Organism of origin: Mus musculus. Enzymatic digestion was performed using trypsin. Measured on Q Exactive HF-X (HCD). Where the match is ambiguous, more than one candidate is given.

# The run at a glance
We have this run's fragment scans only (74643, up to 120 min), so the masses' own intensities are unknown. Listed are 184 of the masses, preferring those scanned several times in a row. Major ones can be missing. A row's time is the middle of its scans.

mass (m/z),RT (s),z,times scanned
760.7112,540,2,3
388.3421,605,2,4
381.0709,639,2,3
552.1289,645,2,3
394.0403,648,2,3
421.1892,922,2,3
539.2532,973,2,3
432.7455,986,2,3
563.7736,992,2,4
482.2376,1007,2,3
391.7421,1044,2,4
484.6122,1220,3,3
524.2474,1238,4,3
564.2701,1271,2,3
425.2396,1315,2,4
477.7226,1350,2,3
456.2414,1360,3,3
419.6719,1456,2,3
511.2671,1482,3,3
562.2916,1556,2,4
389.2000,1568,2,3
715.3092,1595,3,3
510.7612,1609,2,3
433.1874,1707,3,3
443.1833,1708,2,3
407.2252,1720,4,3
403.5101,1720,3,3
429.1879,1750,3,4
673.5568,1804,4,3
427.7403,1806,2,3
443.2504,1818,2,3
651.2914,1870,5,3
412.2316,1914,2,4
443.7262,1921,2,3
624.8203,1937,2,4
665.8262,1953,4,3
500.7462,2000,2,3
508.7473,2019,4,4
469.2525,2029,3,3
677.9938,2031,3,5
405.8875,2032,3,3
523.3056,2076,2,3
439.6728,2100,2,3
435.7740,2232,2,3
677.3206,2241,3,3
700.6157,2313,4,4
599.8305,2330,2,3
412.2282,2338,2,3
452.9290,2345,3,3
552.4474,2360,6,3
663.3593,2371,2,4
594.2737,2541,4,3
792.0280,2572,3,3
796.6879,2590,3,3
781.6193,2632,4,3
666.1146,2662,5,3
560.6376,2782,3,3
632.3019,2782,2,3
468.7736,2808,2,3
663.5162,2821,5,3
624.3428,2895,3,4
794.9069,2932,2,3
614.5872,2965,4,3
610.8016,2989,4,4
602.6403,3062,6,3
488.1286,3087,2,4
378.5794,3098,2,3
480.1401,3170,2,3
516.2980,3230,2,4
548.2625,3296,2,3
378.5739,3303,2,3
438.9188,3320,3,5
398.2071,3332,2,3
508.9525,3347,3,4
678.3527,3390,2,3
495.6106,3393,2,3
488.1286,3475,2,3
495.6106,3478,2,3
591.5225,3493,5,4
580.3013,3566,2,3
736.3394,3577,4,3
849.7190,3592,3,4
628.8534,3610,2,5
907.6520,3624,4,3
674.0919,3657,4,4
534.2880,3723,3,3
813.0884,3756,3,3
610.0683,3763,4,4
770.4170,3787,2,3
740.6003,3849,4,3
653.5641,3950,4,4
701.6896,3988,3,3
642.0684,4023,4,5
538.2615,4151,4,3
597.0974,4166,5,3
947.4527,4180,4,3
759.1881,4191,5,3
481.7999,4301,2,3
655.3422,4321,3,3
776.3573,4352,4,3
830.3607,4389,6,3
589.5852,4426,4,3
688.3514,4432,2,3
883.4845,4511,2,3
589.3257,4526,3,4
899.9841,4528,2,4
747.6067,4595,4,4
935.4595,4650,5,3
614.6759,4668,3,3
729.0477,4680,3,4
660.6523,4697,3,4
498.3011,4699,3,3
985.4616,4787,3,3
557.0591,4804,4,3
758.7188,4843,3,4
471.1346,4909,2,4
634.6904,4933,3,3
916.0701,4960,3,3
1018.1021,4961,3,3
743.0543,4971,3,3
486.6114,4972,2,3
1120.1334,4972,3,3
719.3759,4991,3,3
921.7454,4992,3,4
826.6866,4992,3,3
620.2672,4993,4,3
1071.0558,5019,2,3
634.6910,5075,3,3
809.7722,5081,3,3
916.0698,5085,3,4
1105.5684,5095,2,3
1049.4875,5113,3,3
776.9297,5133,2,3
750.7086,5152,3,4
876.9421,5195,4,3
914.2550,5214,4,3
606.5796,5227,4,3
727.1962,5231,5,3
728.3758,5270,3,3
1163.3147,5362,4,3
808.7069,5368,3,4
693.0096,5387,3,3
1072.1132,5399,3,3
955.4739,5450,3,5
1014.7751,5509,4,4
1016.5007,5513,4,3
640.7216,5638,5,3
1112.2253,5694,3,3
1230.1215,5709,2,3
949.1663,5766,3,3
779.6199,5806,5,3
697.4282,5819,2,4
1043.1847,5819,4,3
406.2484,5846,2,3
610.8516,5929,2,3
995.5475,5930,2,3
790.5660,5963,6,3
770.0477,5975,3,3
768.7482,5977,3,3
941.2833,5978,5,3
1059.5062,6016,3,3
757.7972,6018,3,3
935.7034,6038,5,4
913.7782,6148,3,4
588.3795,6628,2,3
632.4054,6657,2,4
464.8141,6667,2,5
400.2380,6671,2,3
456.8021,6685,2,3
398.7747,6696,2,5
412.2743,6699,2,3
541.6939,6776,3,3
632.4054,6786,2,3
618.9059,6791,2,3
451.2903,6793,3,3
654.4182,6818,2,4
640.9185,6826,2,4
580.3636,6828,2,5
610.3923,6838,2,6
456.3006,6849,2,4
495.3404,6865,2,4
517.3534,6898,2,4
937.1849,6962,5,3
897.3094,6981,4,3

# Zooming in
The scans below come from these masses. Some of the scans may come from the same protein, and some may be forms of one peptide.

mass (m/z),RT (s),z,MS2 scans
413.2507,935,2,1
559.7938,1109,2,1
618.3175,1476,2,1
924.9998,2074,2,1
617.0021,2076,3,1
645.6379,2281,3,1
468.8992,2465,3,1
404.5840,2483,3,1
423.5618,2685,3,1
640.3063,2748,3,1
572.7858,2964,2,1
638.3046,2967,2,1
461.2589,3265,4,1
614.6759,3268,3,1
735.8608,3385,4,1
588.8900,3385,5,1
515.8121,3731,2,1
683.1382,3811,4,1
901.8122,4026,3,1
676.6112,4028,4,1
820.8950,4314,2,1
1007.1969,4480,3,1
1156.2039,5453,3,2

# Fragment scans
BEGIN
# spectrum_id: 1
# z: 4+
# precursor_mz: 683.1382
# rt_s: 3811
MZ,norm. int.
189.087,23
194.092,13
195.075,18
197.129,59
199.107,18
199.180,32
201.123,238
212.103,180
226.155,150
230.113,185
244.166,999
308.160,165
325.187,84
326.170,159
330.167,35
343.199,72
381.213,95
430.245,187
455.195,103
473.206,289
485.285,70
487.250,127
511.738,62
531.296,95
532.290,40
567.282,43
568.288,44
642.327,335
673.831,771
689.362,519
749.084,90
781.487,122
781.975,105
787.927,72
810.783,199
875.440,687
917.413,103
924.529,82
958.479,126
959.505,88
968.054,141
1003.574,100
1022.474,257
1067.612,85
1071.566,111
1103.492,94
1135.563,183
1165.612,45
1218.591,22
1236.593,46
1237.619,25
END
Assignment: LSVPAQQASGQTPPRVISALLKGPEGK 90%
Peaks accounted for:
y5	487.250
y15^2	781.487
y18^2 +GQT	924.529
y19^2 +S	968.054
y20^2 +A	1003.574
y21^2 +Q	1067.612
y24^3 +PAQ	810.783
b2 +LS	201.123

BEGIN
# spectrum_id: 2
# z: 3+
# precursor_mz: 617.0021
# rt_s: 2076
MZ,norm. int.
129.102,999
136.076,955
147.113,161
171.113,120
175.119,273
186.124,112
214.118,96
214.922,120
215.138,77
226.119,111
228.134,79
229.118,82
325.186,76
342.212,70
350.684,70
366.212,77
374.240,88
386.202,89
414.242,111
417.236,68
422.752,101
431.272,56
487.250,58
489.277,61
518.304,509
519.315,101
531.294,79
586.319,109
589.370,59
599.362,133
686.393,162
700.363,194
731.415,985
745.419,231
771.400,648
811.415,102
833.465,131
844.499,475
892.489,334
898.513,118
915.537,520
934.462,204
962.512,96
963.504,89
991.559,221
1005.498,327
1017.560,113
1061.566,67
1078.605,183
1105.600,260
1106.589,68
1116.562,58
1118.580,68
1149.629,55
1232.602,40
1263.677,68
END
Assignment: KVDGSVNAYAINVSQKR 99%
Peaks accounted for:
y1 +R	175.119
y3 +QK	431.272
y4 +S	518.304
y6 +NV	731.415
y6^2	366.212
y7 +I	844.499
y7^2	422.752
y8 +A	915.537
y9 +Y	1078.605
y10 +A	1149.629
y11 +N	1263.677
y15^2	811.415
b5	487.250
b6 +V	586.319
b7 +N	700.363
b7^2	350.684
b8 +A	771.400
b8^2	386.202
b9 +Y	934.462
b10 +A	1005.498
b11 +I	1118.580
y3-17	414.242
y5-18	599.362
y8-17	898.513
y9-17	1061.566
y9-17^2	531.294
b3-18	325.186
internal VN-28	186.124
internal VN	214.118
internal IN	228.134
imm(Y)	136.076

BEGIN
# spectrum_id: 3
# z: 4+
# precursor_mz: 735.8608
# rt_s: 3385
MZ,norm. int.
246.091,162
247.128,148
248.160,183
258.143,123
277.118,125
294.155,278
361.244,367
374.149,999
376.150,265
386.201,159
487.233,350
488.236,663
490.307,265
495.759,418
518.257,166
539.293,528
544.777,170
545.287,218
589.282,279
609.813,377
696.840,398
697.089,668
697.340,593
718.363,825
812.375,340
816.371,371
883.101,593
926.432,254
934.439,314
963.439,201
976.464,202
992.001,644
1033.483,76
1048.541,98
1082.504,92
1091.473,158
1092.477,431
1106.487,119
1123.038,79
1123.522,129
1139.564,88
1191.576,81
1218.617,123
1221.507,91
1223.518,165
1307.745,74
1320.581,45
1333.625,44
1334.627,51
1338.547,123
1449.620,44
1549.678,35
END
Assignment: VGHSIRQPDVEVDGFSELRWDDQQK 85%; VGQSIRHPDVEVDGFSELRWDDQQK 5%
Peaks accounted for (first sequence):
y4	518.257
y7^2 +RWD	488.236
y8^2 +L	544.777
y13^2	812.375
y15^2 +EV	926.432
y17^2 +DV	1033.483
y22^3	883.101
y23^4 +H	696.840
b3 +VGH	294.155
b9^2	495.759
b10^2 +V	545.287
b11 +E	1218.617
b11^2	609.813
b23^2	1333.625
y2-17	258.143
y3-17	386.201
y23^4+i	697.089
y23^4+2i	697.340

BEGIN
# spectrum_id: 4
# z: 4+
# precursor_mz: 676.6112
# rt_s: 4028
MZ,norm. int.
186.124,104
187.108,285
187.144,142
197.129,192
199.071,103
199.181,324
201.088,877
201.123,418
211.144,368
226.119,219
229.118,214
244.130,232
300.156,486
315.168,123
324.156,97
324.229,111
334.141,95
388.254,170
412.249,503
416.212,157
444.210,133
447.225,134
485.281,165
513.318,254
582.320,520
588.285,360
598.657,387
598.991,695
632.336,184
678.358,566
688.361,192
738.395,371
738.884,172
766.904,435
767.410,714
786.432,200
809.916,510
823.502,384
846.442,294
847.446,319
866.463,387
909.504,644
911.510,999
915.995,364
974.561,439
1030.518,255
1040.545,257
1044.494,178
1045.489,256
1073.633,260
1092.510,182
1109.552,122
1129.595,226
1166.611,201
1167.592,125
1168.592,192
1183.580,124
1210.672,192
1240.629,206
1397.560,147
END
Assignment: LDAFLQPVSSLGPSQPQDPAPVRGAR 90%
Peaks accounted for:
y8	823.502
y8^2	412.249
y11^2 +PQD	582.320
y14^2 +PSQ	738.395
y15^2 +G	766.904
b2 +LD	229.118
b3 +A	300.156
b4 +F	447.225
b6 +LQ	688.361
b7-18	767.410
b10-18	1040.545
a2	201.123
internal DAF	334.141

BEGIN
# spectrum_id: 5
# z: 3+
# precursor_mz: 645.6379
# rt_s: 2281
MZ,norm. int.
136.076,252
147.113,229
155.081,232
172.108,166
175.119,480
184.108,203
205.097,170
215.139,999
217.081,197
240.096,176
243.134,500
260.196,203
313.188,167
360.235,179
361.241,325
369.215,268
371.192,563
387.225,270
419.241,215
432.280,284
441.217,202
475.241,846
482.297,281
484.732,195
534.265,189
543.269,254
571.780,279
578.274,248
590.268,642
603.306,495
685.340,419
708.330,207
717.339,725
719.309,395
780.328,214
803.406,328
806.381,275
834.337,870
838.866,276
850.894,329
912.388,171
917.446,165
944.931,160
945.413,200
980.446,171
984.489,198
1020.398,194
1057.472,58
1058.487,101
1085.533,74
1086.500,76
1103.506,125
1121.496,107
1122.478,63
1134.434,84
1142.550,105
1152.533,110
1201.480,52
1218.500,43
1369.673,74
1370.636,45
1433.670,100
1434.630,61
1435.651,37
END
Assignment: LEQMPSKEDAVEHFM[+15.9949]K 99%
Peaks accounted for:
y1 +K	147.113
y3 +FM[+15.9949]	441.217
y4 +H	578.274
y6 +VE	806.381
y9 +EDA	1121.496
y12 +PSK	1433.670
y12^2	717.339
b2 +LE	243.134
b3 +Q	371.192
b9	1058.487
y12-64	1369.673
y12-64^2	685.340
y12-18^2	708.330
a2	215.139
internal PSK	313.188
Looks chimeric with: IFREEQNGEDEDGGWR [z=3] - y1 175.119, y4 475.241, y5 590.268, y6 719.309, b6 803.406, y7 834.337, b7 917.446, y9 1020.398, b9 1103.506

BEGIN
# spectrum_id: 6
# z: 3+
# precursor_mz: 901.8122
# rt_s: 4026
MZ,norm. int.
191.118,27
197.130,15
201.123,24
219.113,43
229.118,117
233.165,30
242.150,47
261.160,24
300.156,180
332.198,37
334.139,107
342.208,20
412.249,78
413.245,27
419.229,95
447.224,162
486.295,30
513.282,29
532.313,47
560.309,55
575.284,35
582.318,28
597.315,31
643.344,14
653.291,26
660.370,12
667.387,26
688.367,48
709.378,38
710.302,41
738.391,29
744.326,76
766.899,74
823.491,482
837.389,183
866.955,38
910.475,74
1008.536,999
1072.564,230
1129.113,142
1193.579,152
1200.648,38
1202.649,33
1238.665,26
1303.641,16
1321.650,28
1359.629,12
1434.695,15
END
The same neutral mass as scan 4, at another charge and at about the same time. Shared peaks include that scan's b3, b4, b6, y8, y8^2, y11^2, y14^2 and y15^2.
Assignment: LDAFLQPVSSLGPSQPQDPAPVRGAR 90%
Peaks accounted for:
y8	823.491
y8^2	412.249
y11^2 +PQD	582.318
y14^2 +PSQ	738.391
y15^2 +G	766.899
y17^2 +SL	866.955
y18^2 +S	910.475
y20^2 +PV	1008.536
y21^2 +Q	1072.564
y22^2 +L	1129.113
y23^2 +F	1202.649
b2 +LD	229.118
b3 +A	300.156
b4 +F	447.224
b5 +L	560.309
b6 +Q	688.367
a2	201.123
a4	419.229
a5	532.313
a6	660.370
internal AF-28	191.118
internal PV	197.130
internal AF	219.113
internal FL-28	233.165
internal LQ	242.150
internal FL	261.160
internal AFL	332.198
internal DAF	334.139
internal PSQPQD	653.291

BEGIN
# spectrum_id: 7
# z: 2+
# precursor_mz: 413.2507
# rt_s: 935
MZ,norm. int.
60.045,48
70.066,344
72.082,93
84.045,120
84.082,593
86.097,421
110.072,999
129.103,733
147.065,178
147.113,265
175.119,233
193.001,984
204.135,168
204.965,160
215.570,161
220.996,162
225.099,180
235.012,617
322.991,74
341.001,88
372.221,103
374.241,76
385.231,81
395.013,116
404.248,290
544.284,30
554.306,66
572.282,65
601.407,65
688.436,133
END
Assignment: HSVKGLGK 99%
Peaks accounted for:
y1 +K	147.113
y2 +G	204.135
y4 +GL	374.241
y6 +VK	601.407
y7 +S	688.436
b2 +HS	225.099
y1-18	129.103
p-18^2	404.248
imm(S)	60.045
imm(V)	72.082
imm(K-17)	84.082
imm(L/I)	86.097
imm(H)	110.072

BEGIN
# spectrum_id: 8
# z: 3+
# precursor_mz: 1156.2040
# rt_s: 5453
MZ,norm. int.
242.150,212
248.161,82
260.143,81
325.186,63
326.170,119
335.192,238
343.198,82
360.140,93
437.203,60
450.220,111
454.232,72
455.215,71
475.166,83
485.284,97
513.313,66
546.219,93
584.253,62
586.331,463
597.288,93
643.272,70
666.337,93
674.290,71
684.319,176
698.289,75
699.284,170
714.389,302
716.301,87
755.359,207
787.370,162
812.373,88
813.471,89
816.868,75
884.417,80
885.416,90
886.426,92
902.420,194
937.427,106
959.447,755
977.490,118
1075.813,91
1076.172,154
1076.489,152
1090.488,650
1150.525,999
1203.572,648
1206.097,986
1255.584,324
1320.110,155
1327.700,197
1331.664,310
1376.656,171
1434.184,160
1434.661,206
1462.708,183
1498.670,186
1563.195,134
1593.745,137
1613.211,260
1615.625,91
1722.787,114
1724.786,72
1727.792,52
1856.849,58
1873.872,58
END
Assignment: QITEEDLEGKTEEEIEMMKLMGFASFDSTK 99%
Peaks accounted for:
y2 +TK	248.161
y3 +S	335.192
y4 +D	450.220
y5 +F	597.288
y6 +S	684.319
y7 +A	755.359
y8 +F	902.420
y9 +G	959.447
y10 +M	1090.488
y11 +L	1203.572
y12 +K	1331.664
y12^2	666.337
y13 +M	1462.708
y14 +M	1593.745
y15 +E	1722.787
y28^2	1613.211
b2 +QI	242.150
b3 +T	343.198
b6 +EED	716.301
b16	1873.872
b16^2	937.427
y8-18	884.417
b3-18	325.186
b3-17	326.170
b4-18	454.232
b4-17	455.215
b5-17	584.253
b6-17	699.284
b7-17	812.373
b15-17	1727.792
b16-17	1856.849
p-17^3	1150.525
internal MK	260.143
internal TEE	360.140
internal TEED	475.166
y8-18+i	885.416
y8-18+2i	886.426

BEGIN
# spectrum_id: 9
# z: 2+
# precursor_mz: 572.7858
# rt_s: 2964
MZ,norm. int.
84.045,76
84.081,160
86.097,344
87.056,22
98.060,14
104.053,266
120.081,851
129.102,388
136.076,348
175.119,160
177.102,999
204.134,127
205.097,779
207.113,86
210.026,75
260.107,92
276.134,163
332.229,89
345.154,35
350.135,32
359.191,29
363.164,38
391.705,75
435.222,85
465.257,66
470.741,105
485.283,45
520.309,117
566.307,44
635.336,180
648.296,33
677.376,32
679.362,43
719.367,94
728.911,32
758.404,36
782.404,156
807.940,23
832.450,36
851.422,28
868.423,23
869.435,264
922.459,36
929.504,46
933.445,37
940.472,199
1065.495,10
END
Assignment: GFASFDSTKGK 99%
Peaks accounted for:
y2 +GK	204.134
y3 +K	332.229
y5 +ST	520.309
y6 +D	635.336
y7 +F	782.404
y7^2	391.705
y8 +S	869.435
y8^2	435.222
y9 +A	940.472
y9^2	470.741
b2 +GF	205.097
b3 +A	276.134
b4 +S	363.164
y1-18	129.102
y8-18	851.422
y9-18	922.459
b4-18	345.154
a2	177.102
internal SFD	350.135
imm(K-17)	84.081
imm(F)	120.081

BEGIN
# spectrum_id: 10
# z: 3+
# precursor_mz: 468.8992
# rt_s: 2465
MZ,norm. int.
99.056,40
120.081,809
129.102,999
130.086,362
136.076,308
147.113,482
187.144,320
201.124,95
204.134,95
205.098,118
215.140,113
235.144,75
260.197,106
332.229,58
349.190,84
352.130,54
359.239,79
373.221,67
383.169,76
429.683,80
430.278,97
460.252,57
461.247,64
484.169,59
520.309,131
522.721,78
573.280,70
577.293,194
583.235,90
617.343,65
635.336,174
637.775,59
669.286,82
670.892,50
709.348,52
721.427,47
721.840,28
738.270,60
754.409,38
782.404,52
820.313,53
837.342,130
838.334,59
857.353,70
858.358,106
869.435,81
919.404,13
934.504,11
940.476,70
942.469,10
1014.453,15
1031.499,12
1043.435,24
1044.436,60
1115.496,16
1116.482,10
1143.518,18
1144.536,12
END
Relative to scan 9, the neutral mass is about 260.12 Da heavier. The peaks in common include scan 9's y2, y3, y5, y6, y7, y8 and y9.
Assignment: LM[+15.9949]GFASFDSTKGK 99%
Peaks accounted for:
y1 +K	147.113
y2 +G	204.134
y3 +K	332.229
y5 +ST	520.309
y6 +D	635.336
y7 +F	782.404
y8 +S	869.435
y9 +A	940.476
y1-18	129.102
y1-17	130.086
internal M[+15.9949]GF	352.130
imm(F)	120.081

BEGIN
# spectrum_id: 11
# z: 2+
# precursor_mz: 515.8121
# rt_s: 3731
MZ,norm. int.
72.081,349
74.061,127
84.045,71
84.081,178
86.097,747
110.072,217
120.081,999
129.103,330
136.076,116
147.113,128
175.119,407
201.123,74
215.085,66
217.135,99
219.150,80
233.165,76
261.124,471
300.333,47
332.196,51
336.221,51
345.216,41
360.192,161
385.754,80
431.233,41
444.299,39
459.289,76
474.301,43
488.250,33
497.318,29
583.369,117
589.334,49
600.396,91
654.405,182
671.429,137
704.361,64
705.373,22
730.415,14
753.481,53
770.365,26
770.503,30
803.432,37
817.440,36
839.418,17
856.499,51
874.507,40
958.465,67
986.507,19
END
Assignment: [+42.0106]-AFVAGVIRR 99%
Peaks accounted for:
y1 +R	175.119
y3 +IR	444.299
y5 +GV	600.396
y6 +A	671.429
y6^2	336.221
y7 +V	770.503
y7^2	385.754
y8^2 +F	459.289
b2 +[+42.0106]-AF	261.124
b3 +V	360.192
b4 +A	431.233
b5 +G	488.250
b8 +VIR	856.499
y5-17	583.369
y6-17	654.405
y7-17	753.481
a3	332.196
imm(V)	72.081
imm(L/I)	86.097
imm(F)	120.081

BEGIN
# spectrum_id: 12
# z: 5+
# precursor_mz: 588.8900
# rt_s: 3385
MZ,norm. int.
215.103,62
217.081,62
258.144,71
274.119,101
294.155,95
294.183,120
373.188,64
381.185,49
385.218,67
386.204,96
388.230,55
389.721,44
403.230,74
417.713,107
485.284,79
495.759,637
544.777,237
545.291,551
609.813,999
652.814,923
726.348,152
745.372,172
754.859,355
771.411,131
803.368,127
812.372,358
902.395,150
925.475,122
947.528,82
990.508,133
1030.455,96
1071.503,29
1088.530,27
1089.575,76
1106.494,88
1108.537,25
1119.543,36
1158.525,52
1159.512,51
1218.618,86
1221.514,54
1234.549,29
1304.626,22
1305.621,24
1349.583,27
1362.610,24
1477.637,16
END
The same neutral mass as scan 3, in a different charge state and at about the same time. The peaks in common include that scan's b3, b9^2, b10^2, b11, b11^2, y8^2 and y13^2.
Assignment: VGHSIRQPDVEVDGFSELRWDDQQK 98%
Peaks accounted for:
y3 +QQK	403.230
y8^2	544.777
y10 +SE	1304.626
y10^2	652.814
y11^2 +F	726.348
y12^2 +G	754.859
y13^2 +D	812.372
b3 +VGH	294.155
b4 +S	381.185
b7^2 +IRQ	389.721
b9 +PD	990.508
b9^2	495.759
b10 +V	1089.575
b10^2	545.291
b11 +E	1218.618
b11^2	609.813
b14^2 +VDG	745.372
y2-17	258.144
y3-18	385.218
y3-17	386.204
y13-18^2	803.368
internal DV	215.103
internal SE	217.081
internal SIRQ	485.284
y10+i	1305.621

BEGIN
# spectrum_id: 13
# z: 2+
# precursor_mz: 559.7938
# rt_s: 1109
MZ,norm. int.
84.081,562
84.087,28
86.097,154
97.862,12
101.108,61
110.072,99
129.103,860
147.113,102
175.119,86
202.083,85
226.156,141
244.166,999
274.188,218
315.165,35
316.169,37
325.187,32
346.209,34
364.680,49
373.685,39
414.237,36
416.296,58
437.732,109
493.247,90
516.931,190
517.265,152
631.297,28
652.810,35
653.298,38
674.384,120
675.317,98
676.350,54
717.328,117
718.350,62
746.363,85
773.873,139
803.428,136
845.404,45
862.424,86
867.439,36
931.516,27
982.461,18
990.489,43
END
Assignment: KQGETVSDVR 90%
Peaks accounted for:
y1 +R	175.119
y2 +V	274.188
y8	862.424
y9 +Q	990.489
b8	845.404
a1	101.108
imm(K-17)	84.081

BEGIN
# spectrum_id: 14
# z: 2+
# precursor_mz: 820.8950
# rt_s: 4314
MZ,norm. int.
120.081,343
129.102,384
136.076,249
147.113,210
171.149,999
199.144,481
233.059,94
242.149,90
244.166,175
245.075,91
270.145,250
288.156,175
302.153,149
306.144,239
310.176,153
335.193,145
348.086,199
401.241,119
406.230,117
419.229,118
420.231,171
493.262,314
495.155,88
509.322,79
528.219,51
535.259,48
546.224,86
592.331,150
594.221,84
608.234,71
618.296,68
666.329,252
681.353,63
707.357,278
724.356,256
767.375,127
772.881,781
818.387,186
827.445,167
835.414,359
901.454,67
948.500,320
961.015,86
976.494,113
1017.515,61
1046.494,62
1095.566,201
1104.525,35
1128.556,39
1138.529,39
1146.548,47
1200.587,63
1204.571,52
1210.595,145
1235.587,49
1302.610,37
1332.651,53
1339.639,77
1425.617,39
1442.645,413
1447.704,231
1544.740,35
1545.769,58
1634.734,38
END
Assignment: VVCEDFLQDVSASTK 99%
Peaks accounted for:
y1 +K	147.113
y3 +ST	335.193
y4 +A	406.230
y5 +S	493.262
y6 +V	592.331
y7 +D	707.357
y8 +Q	835.414
y9 +L	948.500
y10 +F	1095.566
y11 +D	1210.595
y12 +E	1339.639
y13 +C	1442.645
b2 +VV	199.144
b3 +C	302.153
b5 +ED	546.224
y1-18	129.102
y8-17	818.387
y13-17	1425.617
a2	171.149
internal CE	233.059
internal LQ	242.149
internal ED	245.075
internal CED	348.086
internal CEDF	495.155
imm(F)	120.081

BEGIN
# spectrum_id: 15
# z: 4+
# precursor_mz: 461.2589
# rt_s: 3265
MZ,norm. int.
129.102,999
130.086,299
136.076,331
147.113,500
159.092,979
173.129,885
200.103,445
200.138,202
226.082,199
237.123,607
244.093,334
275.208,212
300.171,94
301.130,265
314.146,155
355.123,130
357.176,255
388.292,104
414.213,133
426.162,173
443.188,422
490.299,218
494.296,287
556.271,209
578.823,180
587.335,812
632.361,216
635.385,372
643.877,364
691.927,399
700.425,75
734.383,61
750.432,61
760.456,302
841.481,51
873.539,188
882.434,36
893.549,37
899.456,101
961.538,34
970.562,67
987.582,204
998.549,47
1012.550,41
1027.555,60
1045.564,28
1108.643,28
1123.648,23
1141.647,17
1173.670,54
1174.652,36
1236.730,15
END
Assignment: AQNELIWNIKDELKK 99%
Peaks accounted for:
y1 +K	147.113
y2 +K	275.208
y3 +L	388.292
y5 +DE	632.361
y6 +K	760.456
y7 +I	873.539
y8 +N	987.582
y8^2	494.296
y9 +W	1173.670
y9^2	587.335
y10^2 +I	643.877
y11^2 +L	700.425
b2 +AQ	200.103
b3 +N	314.146
b4 +E	443.188
b5 +L	556.271
y1-18	129.102
y1-17	130.086
y8-17	970.562
y9-17^2	578.823
b4-17	426.162
internal NE-18	226.082
internal NE	244.093
internal IW	300.171
internal WN	301.130
internal NEL	357.176
internal IWN	414.213
imm(W)	159.092

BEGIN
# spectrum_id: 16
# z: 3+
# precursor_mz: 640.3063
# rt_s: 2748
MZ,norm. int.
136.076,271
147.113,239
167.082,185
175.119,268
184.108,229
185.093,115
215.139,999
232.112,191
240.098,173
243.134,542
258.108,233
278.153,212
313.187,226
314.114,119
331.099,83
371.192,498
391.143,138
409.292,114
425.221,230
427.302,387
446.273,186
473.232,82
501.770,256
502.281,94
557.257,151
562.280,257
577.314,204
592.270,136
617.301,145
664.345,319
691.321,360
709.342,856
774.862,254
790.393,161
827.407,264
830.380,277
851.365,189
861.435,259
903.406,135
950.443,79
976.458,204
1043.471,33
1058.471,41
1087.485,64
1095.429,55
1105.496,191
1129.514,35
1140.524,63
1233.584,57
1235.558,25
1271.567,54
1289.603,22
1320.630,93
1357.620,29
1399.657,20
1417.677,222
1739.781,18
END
Against scan 5, this peptide measures about 15.99 Da lighter. Recurring here: scan 5's b2, b3, b9 and y1. Moved by the same mass: that scan's y3 to 425.221, y4 to 562.280, y6 to 790.393, y9 to 1105.496, y12 to 1417.677.
Assignment: LEQMPSKEDAVEHFMK 99%
Peaks accounted for:
y1 +K	147.113
y2 +M	278.153
y3 +F	425.221
y4 +H	562.280
y5 +E	691.321
y6 +V	790.393
y7 +A	861.435
y8 +D	976.458
y9 +E	1105.496
y10 +K	1233.584
y10^2	617.301
y11 +S	1320.630
y12 +P	1417.677
y12^2	709.342
y13^2 +M	774.862
y15^2 +EQ	903.406
b2 +LE	243.134
b3 +Q	371.192
b9	1058.471
b10 +A	1129.514
b12 +VE	1357.620
y9-18	1087.485
y12-18	1399.657
y14-17^2	830.380
a2	215.139
internal PS-18	167.082
internal PS	185.093
internal EQ-18	240.098
internal EQ	258.108
internal PSK	313.187
internal PSKED	557.257

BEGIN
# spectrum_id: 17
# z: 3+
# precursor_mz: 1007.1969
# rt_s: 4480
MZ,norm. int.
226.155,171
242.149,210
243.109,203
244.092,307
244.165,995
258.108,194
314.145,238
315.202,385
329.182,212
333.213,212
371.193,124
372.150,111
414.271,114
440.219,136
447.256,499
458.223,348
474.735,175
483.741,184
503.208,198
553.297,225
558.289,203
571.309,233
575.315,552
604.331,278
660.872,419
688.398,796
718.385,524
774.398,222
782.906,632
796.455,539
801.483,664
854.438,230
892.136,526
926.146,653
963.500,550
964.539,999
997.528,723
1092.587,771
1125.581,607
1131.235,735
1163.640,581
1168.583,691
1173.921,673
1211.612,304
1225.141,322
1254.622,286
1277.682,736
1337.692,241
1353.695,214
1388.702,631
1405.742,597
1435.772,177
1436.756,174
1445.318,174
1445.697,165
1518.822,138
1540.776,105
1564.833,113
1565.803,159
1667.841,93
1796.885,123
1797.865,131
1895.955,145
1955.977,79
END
Assignment: SLQELLSAHSLSSWGAEVKAEPGEVVAPK 90%
Peaks accounted for:
y2 +PK	244.165
y3 +A	315.202
y4 +V	414.271
y8	796.455
y23^2	1168.583
y24^2 +L	1225.141
b3 +SLQ	329.182
b4 +E	458.223
b5 +L	571.309
b13	1353.695
b16 +WGA	1667.841
b17 +E	1796.885
b18 +V	1895.955
b27^2	1388.702
y2-18	226.155
y26-17^2	1337.692
b4-18	440.219
b5-18	553.297
internal GAE	258.108
internal LQE	371.193

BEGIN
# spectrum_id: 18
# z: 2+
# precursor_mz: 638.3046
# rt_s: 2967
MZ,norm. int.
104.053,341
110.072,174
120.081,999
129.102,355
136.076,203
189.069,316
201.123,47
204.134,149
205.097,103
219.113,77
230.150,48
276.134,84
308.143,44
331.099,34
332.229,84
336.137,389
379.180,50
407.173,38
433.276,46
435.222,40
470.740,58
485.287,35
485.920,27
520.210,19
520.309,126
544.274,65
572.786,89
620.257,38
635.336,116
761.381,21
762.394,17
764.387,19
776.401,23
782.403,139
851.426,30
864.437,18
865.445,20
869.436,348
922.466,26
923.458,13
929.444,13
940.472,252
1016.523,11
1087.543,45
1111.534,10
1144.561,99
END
Relative to scan 9, this peptide measures about 131.04 Da heavier. The peaks in common include scan 9's y3, y5, y6, y7, y8, y8^2, y9 and y9^2. Moved by the same mass: that scan's b2 to 336.137 (b3 here), b3 to 407.173 (b4 here).
Assignment: MGFASFDSTKGK 99%
Peaks accounted for:
y2 +GK	204.134
y3 +K	332.229
y4 +T	433.276
y5 +S	520.309
y6 +D	635.336
y7 +F	782.403
y8 +S	869.436
y8^2	435.222
y9 +A	940.472
y9^2	470.740
y10 +F	1087.543
y10^2	544.274
y11 +G	1144.561
y11^2	572.786
b2 +MG	189.069
b3 +F	336.137
b4 +A	407.173
y1-18	129.102
y7-18	764.387
y8-18	851.426
y9-18	922.466
a3	308.143
a4	379.180
internal GF	205.097
internal FA	219.113
internal TK	230.150
internal GFA	276.134
imm(M)	104.053
imm(F)	120.081

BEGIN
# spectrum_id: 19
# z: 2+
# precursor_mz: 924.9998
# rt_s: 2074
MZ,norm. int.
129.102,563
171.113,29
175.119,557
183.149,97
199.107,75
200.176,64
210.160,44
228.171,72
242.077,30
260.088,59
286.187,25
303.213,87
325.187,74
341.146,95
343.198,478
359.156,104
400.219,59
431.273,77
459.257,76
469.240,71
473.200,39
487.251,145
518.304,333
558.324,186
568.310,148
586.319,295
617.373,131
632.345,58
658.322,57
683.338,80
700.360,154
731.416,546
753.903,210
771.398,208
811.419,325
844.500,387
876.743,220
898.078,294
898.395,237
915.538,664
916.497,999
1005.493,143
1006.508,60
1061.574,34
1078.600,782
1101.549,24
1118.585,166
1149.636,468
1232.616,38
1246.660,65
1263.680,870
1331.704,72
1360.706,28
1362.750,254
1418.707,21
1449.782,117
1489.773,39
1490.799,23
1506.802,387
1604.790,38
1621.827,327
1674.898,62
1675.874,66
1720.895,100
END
The same neutral mass as scan 2, at another charge and at about the same time. Recurring here: scan 2's y4, y6, y7, y8, y9, y10, y11 and y15^2.
Assignment: KVDGSVNAYAINVSQKR 99%
Peaks accounted for:
y1 +R	175.119
y2 +K	303.213
y3 +Q	431.273
y4 +S	518.304
y5 +V	617.373
y6 +N	731.416
y7 +I	844.500
y8 +A	915.538
y9 +Y	1078.600
y10 +A	1149.636
y11 +N	1263.680
y11^2	632.345
y12 +V	1362.750
y13 +S	1449.782
y14 +G	1506.802
y14^2	753.903
y15 +D	1621.827
y15^2	811.419
y16 +V	1720.895
b2 +KV	228.171
b3 +D	343.198
b4 +G	400.219
b5 +S	487.251
b6 +V	586.319
b7 +N	700.360
b8 +A	771.398
b10 +YA	1005.493
b11 +I	1118.585
b12 +N	1232.616
b13 +V	1331.704
y2-17	286.187
y9-17	1061.574
y11-17	1246.660
y14-17	1489.773
y15-17	1604.790
b2-18	210.160
b3-18	325.187
b5-18	469.240
b6-18	568.310
b7-17	683.338
b11-17	1101.549
a2	200.176
a5	459.257
a6	558.324
internal DGS-18	242.077
internal DGS	260.088
internal VDGS	359.156

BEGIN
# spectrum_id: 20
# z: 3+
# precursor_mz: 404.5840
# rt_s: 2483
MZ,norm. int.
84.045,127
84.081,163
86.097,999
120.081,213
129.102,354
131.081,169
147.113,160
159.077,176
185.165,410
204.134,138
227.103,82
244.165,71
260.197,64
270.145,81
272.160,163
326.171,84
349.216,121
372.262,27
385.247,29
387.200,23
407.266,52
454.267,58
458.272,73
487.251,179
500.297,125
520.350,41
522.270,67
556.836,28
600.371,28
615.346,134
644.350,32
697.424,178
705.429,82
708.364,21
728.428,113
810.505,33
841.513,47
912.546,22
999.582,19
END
Assignment: VISALLKGPEGK 99%
Peaks accounted for:
y1 +K	147.113
y2 +G	204.134
y5 +GPE	487.251
y6 +K	615.346
y7 +L	728.428
y8 +L	841.513
y9 +A	912.546
y10 +S	999.582
y10^2	500.297
y11^2 +I	556.836
y1-18	129.102
a2	185.165
internal SA-28	131.081
internal SA	159.077
internal PE	227.103
internal ISA	272.160
internal ISAL	385.247
imm(E-18)	84.045
imm(K-17)	84.081
imm(L/I)	86.097

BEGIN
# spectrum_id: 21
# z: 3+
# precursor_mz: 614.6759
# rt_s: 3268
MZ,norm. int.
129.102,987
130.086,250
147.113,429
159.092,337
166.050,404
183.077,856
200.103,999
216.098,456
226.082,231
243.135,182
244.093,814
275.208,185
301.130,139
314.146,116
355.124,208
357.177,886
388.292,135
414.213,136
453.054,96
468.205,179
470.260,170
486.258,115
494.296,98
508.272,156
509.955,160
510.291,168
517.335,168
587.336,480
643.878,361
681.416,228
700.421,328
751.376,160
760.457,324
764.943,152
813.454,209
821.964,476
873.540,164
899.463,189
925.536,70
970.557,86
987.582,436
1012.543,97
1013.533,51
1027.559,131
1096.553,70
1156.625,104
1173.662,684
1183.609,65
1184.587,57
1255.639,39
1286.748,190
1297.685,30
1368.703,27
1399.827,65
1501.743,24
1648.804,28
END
The same neutral mass as scan 15, in a different charge state and at about the same time. Shared peaks include scan 15's y6, y7, y8, y8^2, y9, y9^2, y10^2 and y11^2.
Assignment: AQNELIWNIKDELKK 99%
Peaks accounted for:
y1 +K	147.113
y2 +K	275.208
y3 +L	388.292
y4 +E	517.335
y6 +KD	760.457
y7 +I	873.540
y8 +N	987.582
y8^2	494.296
y9 +W	1173.662
y9^2	587.336
y10 +I	1286.748
y10^2	643.878
y11 +L	1399.827
y11^2	700.421
y12^2 +E	764.943
y13^2 +N	821.964
b2 +AQ	200.103
b3 +N	314.146
y1-18	129.102
y1-17	130.086
y8-17	970.557
y13-17^2	813.454
b2-17	183.077
internal NE-28	216.098
internal NE-18	226.082
internal EL	243.135
internal NE	244.093
internal WN	301.130
internal NEL	357.177
internal IWN	414.213
internal NELI	470.260
internal IKDE	486.258
imm(W)	159.092

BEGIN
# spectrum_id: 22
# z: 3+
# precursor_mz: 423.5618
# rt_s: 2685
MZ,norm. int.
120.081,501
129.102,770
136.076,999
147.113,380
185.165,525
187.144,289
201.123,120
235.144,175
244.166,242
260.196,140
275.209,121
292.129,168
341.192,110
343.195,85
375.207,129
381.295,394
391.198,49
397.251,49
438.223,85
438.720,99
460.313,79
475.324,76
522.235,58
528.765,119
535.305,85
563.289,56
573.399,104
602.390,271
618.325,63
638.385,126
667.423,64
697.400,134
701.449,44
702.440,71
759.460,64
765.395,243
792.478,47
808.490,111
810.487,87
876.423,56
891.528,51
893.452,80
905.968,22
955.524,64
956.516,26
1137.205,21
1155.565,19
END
Assignment: LVYQFKDMPK 99%
Peaks accounted for:
y1 +K	147.113
y2 +P	244.166
y3 +M	375.207
y5 +KD	618.325
y6 +F	765.395
y7 +Q	893.452
y8^2 +Y	528.765
y1-18	129.102
y7-17	876.423
y7-18^2	438.223
y7-17^2	438.720
a2	185.165
internal YQ	292.129
internal VYQ	391.198
internal FKDM	522.235
imm(F)	120.081
imm(Y)	136.076

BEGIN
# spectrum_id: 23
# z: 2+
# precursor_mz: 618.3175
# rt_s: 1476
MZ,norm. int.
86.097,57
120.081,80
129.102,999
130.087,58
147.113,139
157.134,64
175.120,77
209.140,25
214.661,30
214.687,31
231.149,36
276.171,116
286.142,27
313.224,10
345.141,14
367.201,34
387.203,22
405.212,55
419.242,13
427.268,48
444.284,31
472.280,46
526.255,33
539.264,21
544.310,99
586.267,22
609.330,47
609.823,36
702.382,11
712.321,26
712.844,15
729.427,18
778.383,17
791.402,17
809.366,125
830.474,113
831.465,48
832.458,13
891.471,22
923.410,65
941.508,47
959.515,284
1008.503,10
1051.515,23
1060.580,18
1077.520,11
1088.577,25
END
Assignment: ALKNPSEEYGK 99%
Peaks accounted for:
y1 +K	147.113
y3 +YG	367.201
y6 +SEE	712.321
y7 +P	809.366
y8 +N	923.410
y9 +K	1051.515
y9^2	526.255
b3 +ALK	313.224
b4 +N	427.268
y1-18	129.102
y1-17	130.087
a2	157.134
imm(L/I)	86.097

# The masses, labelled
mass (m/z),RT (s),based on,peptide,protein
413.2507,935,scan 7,HSVKGLGK,Parp1
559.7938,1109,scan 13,KQGETVSDVR,Mlh1
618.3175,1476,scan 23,ALKNPSEEYGK,Mlh1
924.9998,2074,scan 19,KVDGSVNAYAINVSQKR,Snrnp27
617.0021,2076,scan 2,KVDGSVNAYAINVSQKR,Snrnp27
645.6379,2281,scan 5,LEQMPSKEDAVEHFM[+15.9949]K,Parp1
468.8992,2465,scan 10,LM[+15.9949]GFASFDSTKGK,Snrnp27
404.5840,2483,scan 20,VISALLKGPEGK,Elf2
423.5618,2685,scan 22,LVYQFKDMPK,Elf2
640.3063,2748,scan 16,LEQMPSKEDAVEHFMK,Parp1
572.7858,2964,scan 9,GFASFDSTKGK,Snrnp27
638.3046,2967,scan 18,MGFASFDSTKGK,Snrnp27
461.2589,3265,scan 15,AQNELIWNIKDELKK,Parp1
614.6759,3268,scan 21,AQNELIWNIKDELKK,Parp1
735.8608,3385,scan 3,VGHSIRQPDVEVDGFSELRWDDQQK,Parp1
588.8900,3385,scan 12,VGHSIRQPDVEVDGFSELRWDDQQK,Parp1
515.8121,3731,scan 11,[+42.0106]-AFVAGVIRR,Mlh1
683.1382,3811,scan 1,LSVPAQQASGQTPPRVISALLKGPEGK,Elf2
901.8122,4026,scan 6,LDAFLQPVSSLGPSQPQDPAPVRGAR,Mlh1
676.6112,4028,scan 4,LDAFLQPVSSLGPSQPQDPAPVRGAR,Mlh1
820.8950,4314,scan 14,VVCEDFLQDVSASTK,Parp1
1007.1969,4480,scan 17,SLQELLSAHSLSSWGAEVKAEPGEVVAPK,Parp1
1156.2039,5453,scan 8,QITEEDLEGKTEEEIEMMKLMGFASFDSTK,Snrnp27

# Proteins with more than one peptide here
- Scans 1, 20 and 22: 3 peptides of ETS-related transcription factor Elf-2 (Elf2, Q9JHC9). These scans cover residues 285-294 and 512-538 of its 593 residues.
- Scans 2, 8, 9, 10, 18 and 19: 5 peptides of U4/U6.U5 small nuclear ribonucleoprotein 27 kDa protein (Snrnp27, Q8K194). These scans cover residues 87-135 of its 155 residues.
- Scans 3, 5, 7, 12, 14, 15, 16, 17 and 21: 6 peptides of Poly [ADP-ribose] polymerase (Parp1, Q921K2). These scans cover residues 60-84, 241-255, 454-497, 601-616 and 946-953 of its 1014 residues.
- Scans 4, 6, 11, 13 and 23: 4 peptides of DNA mismatch repair protein Mlh1 (Mlh1, Q9JK91). These scans cover residues 2-10, 165-175, 196-205 and 393-418 of its 760 residues.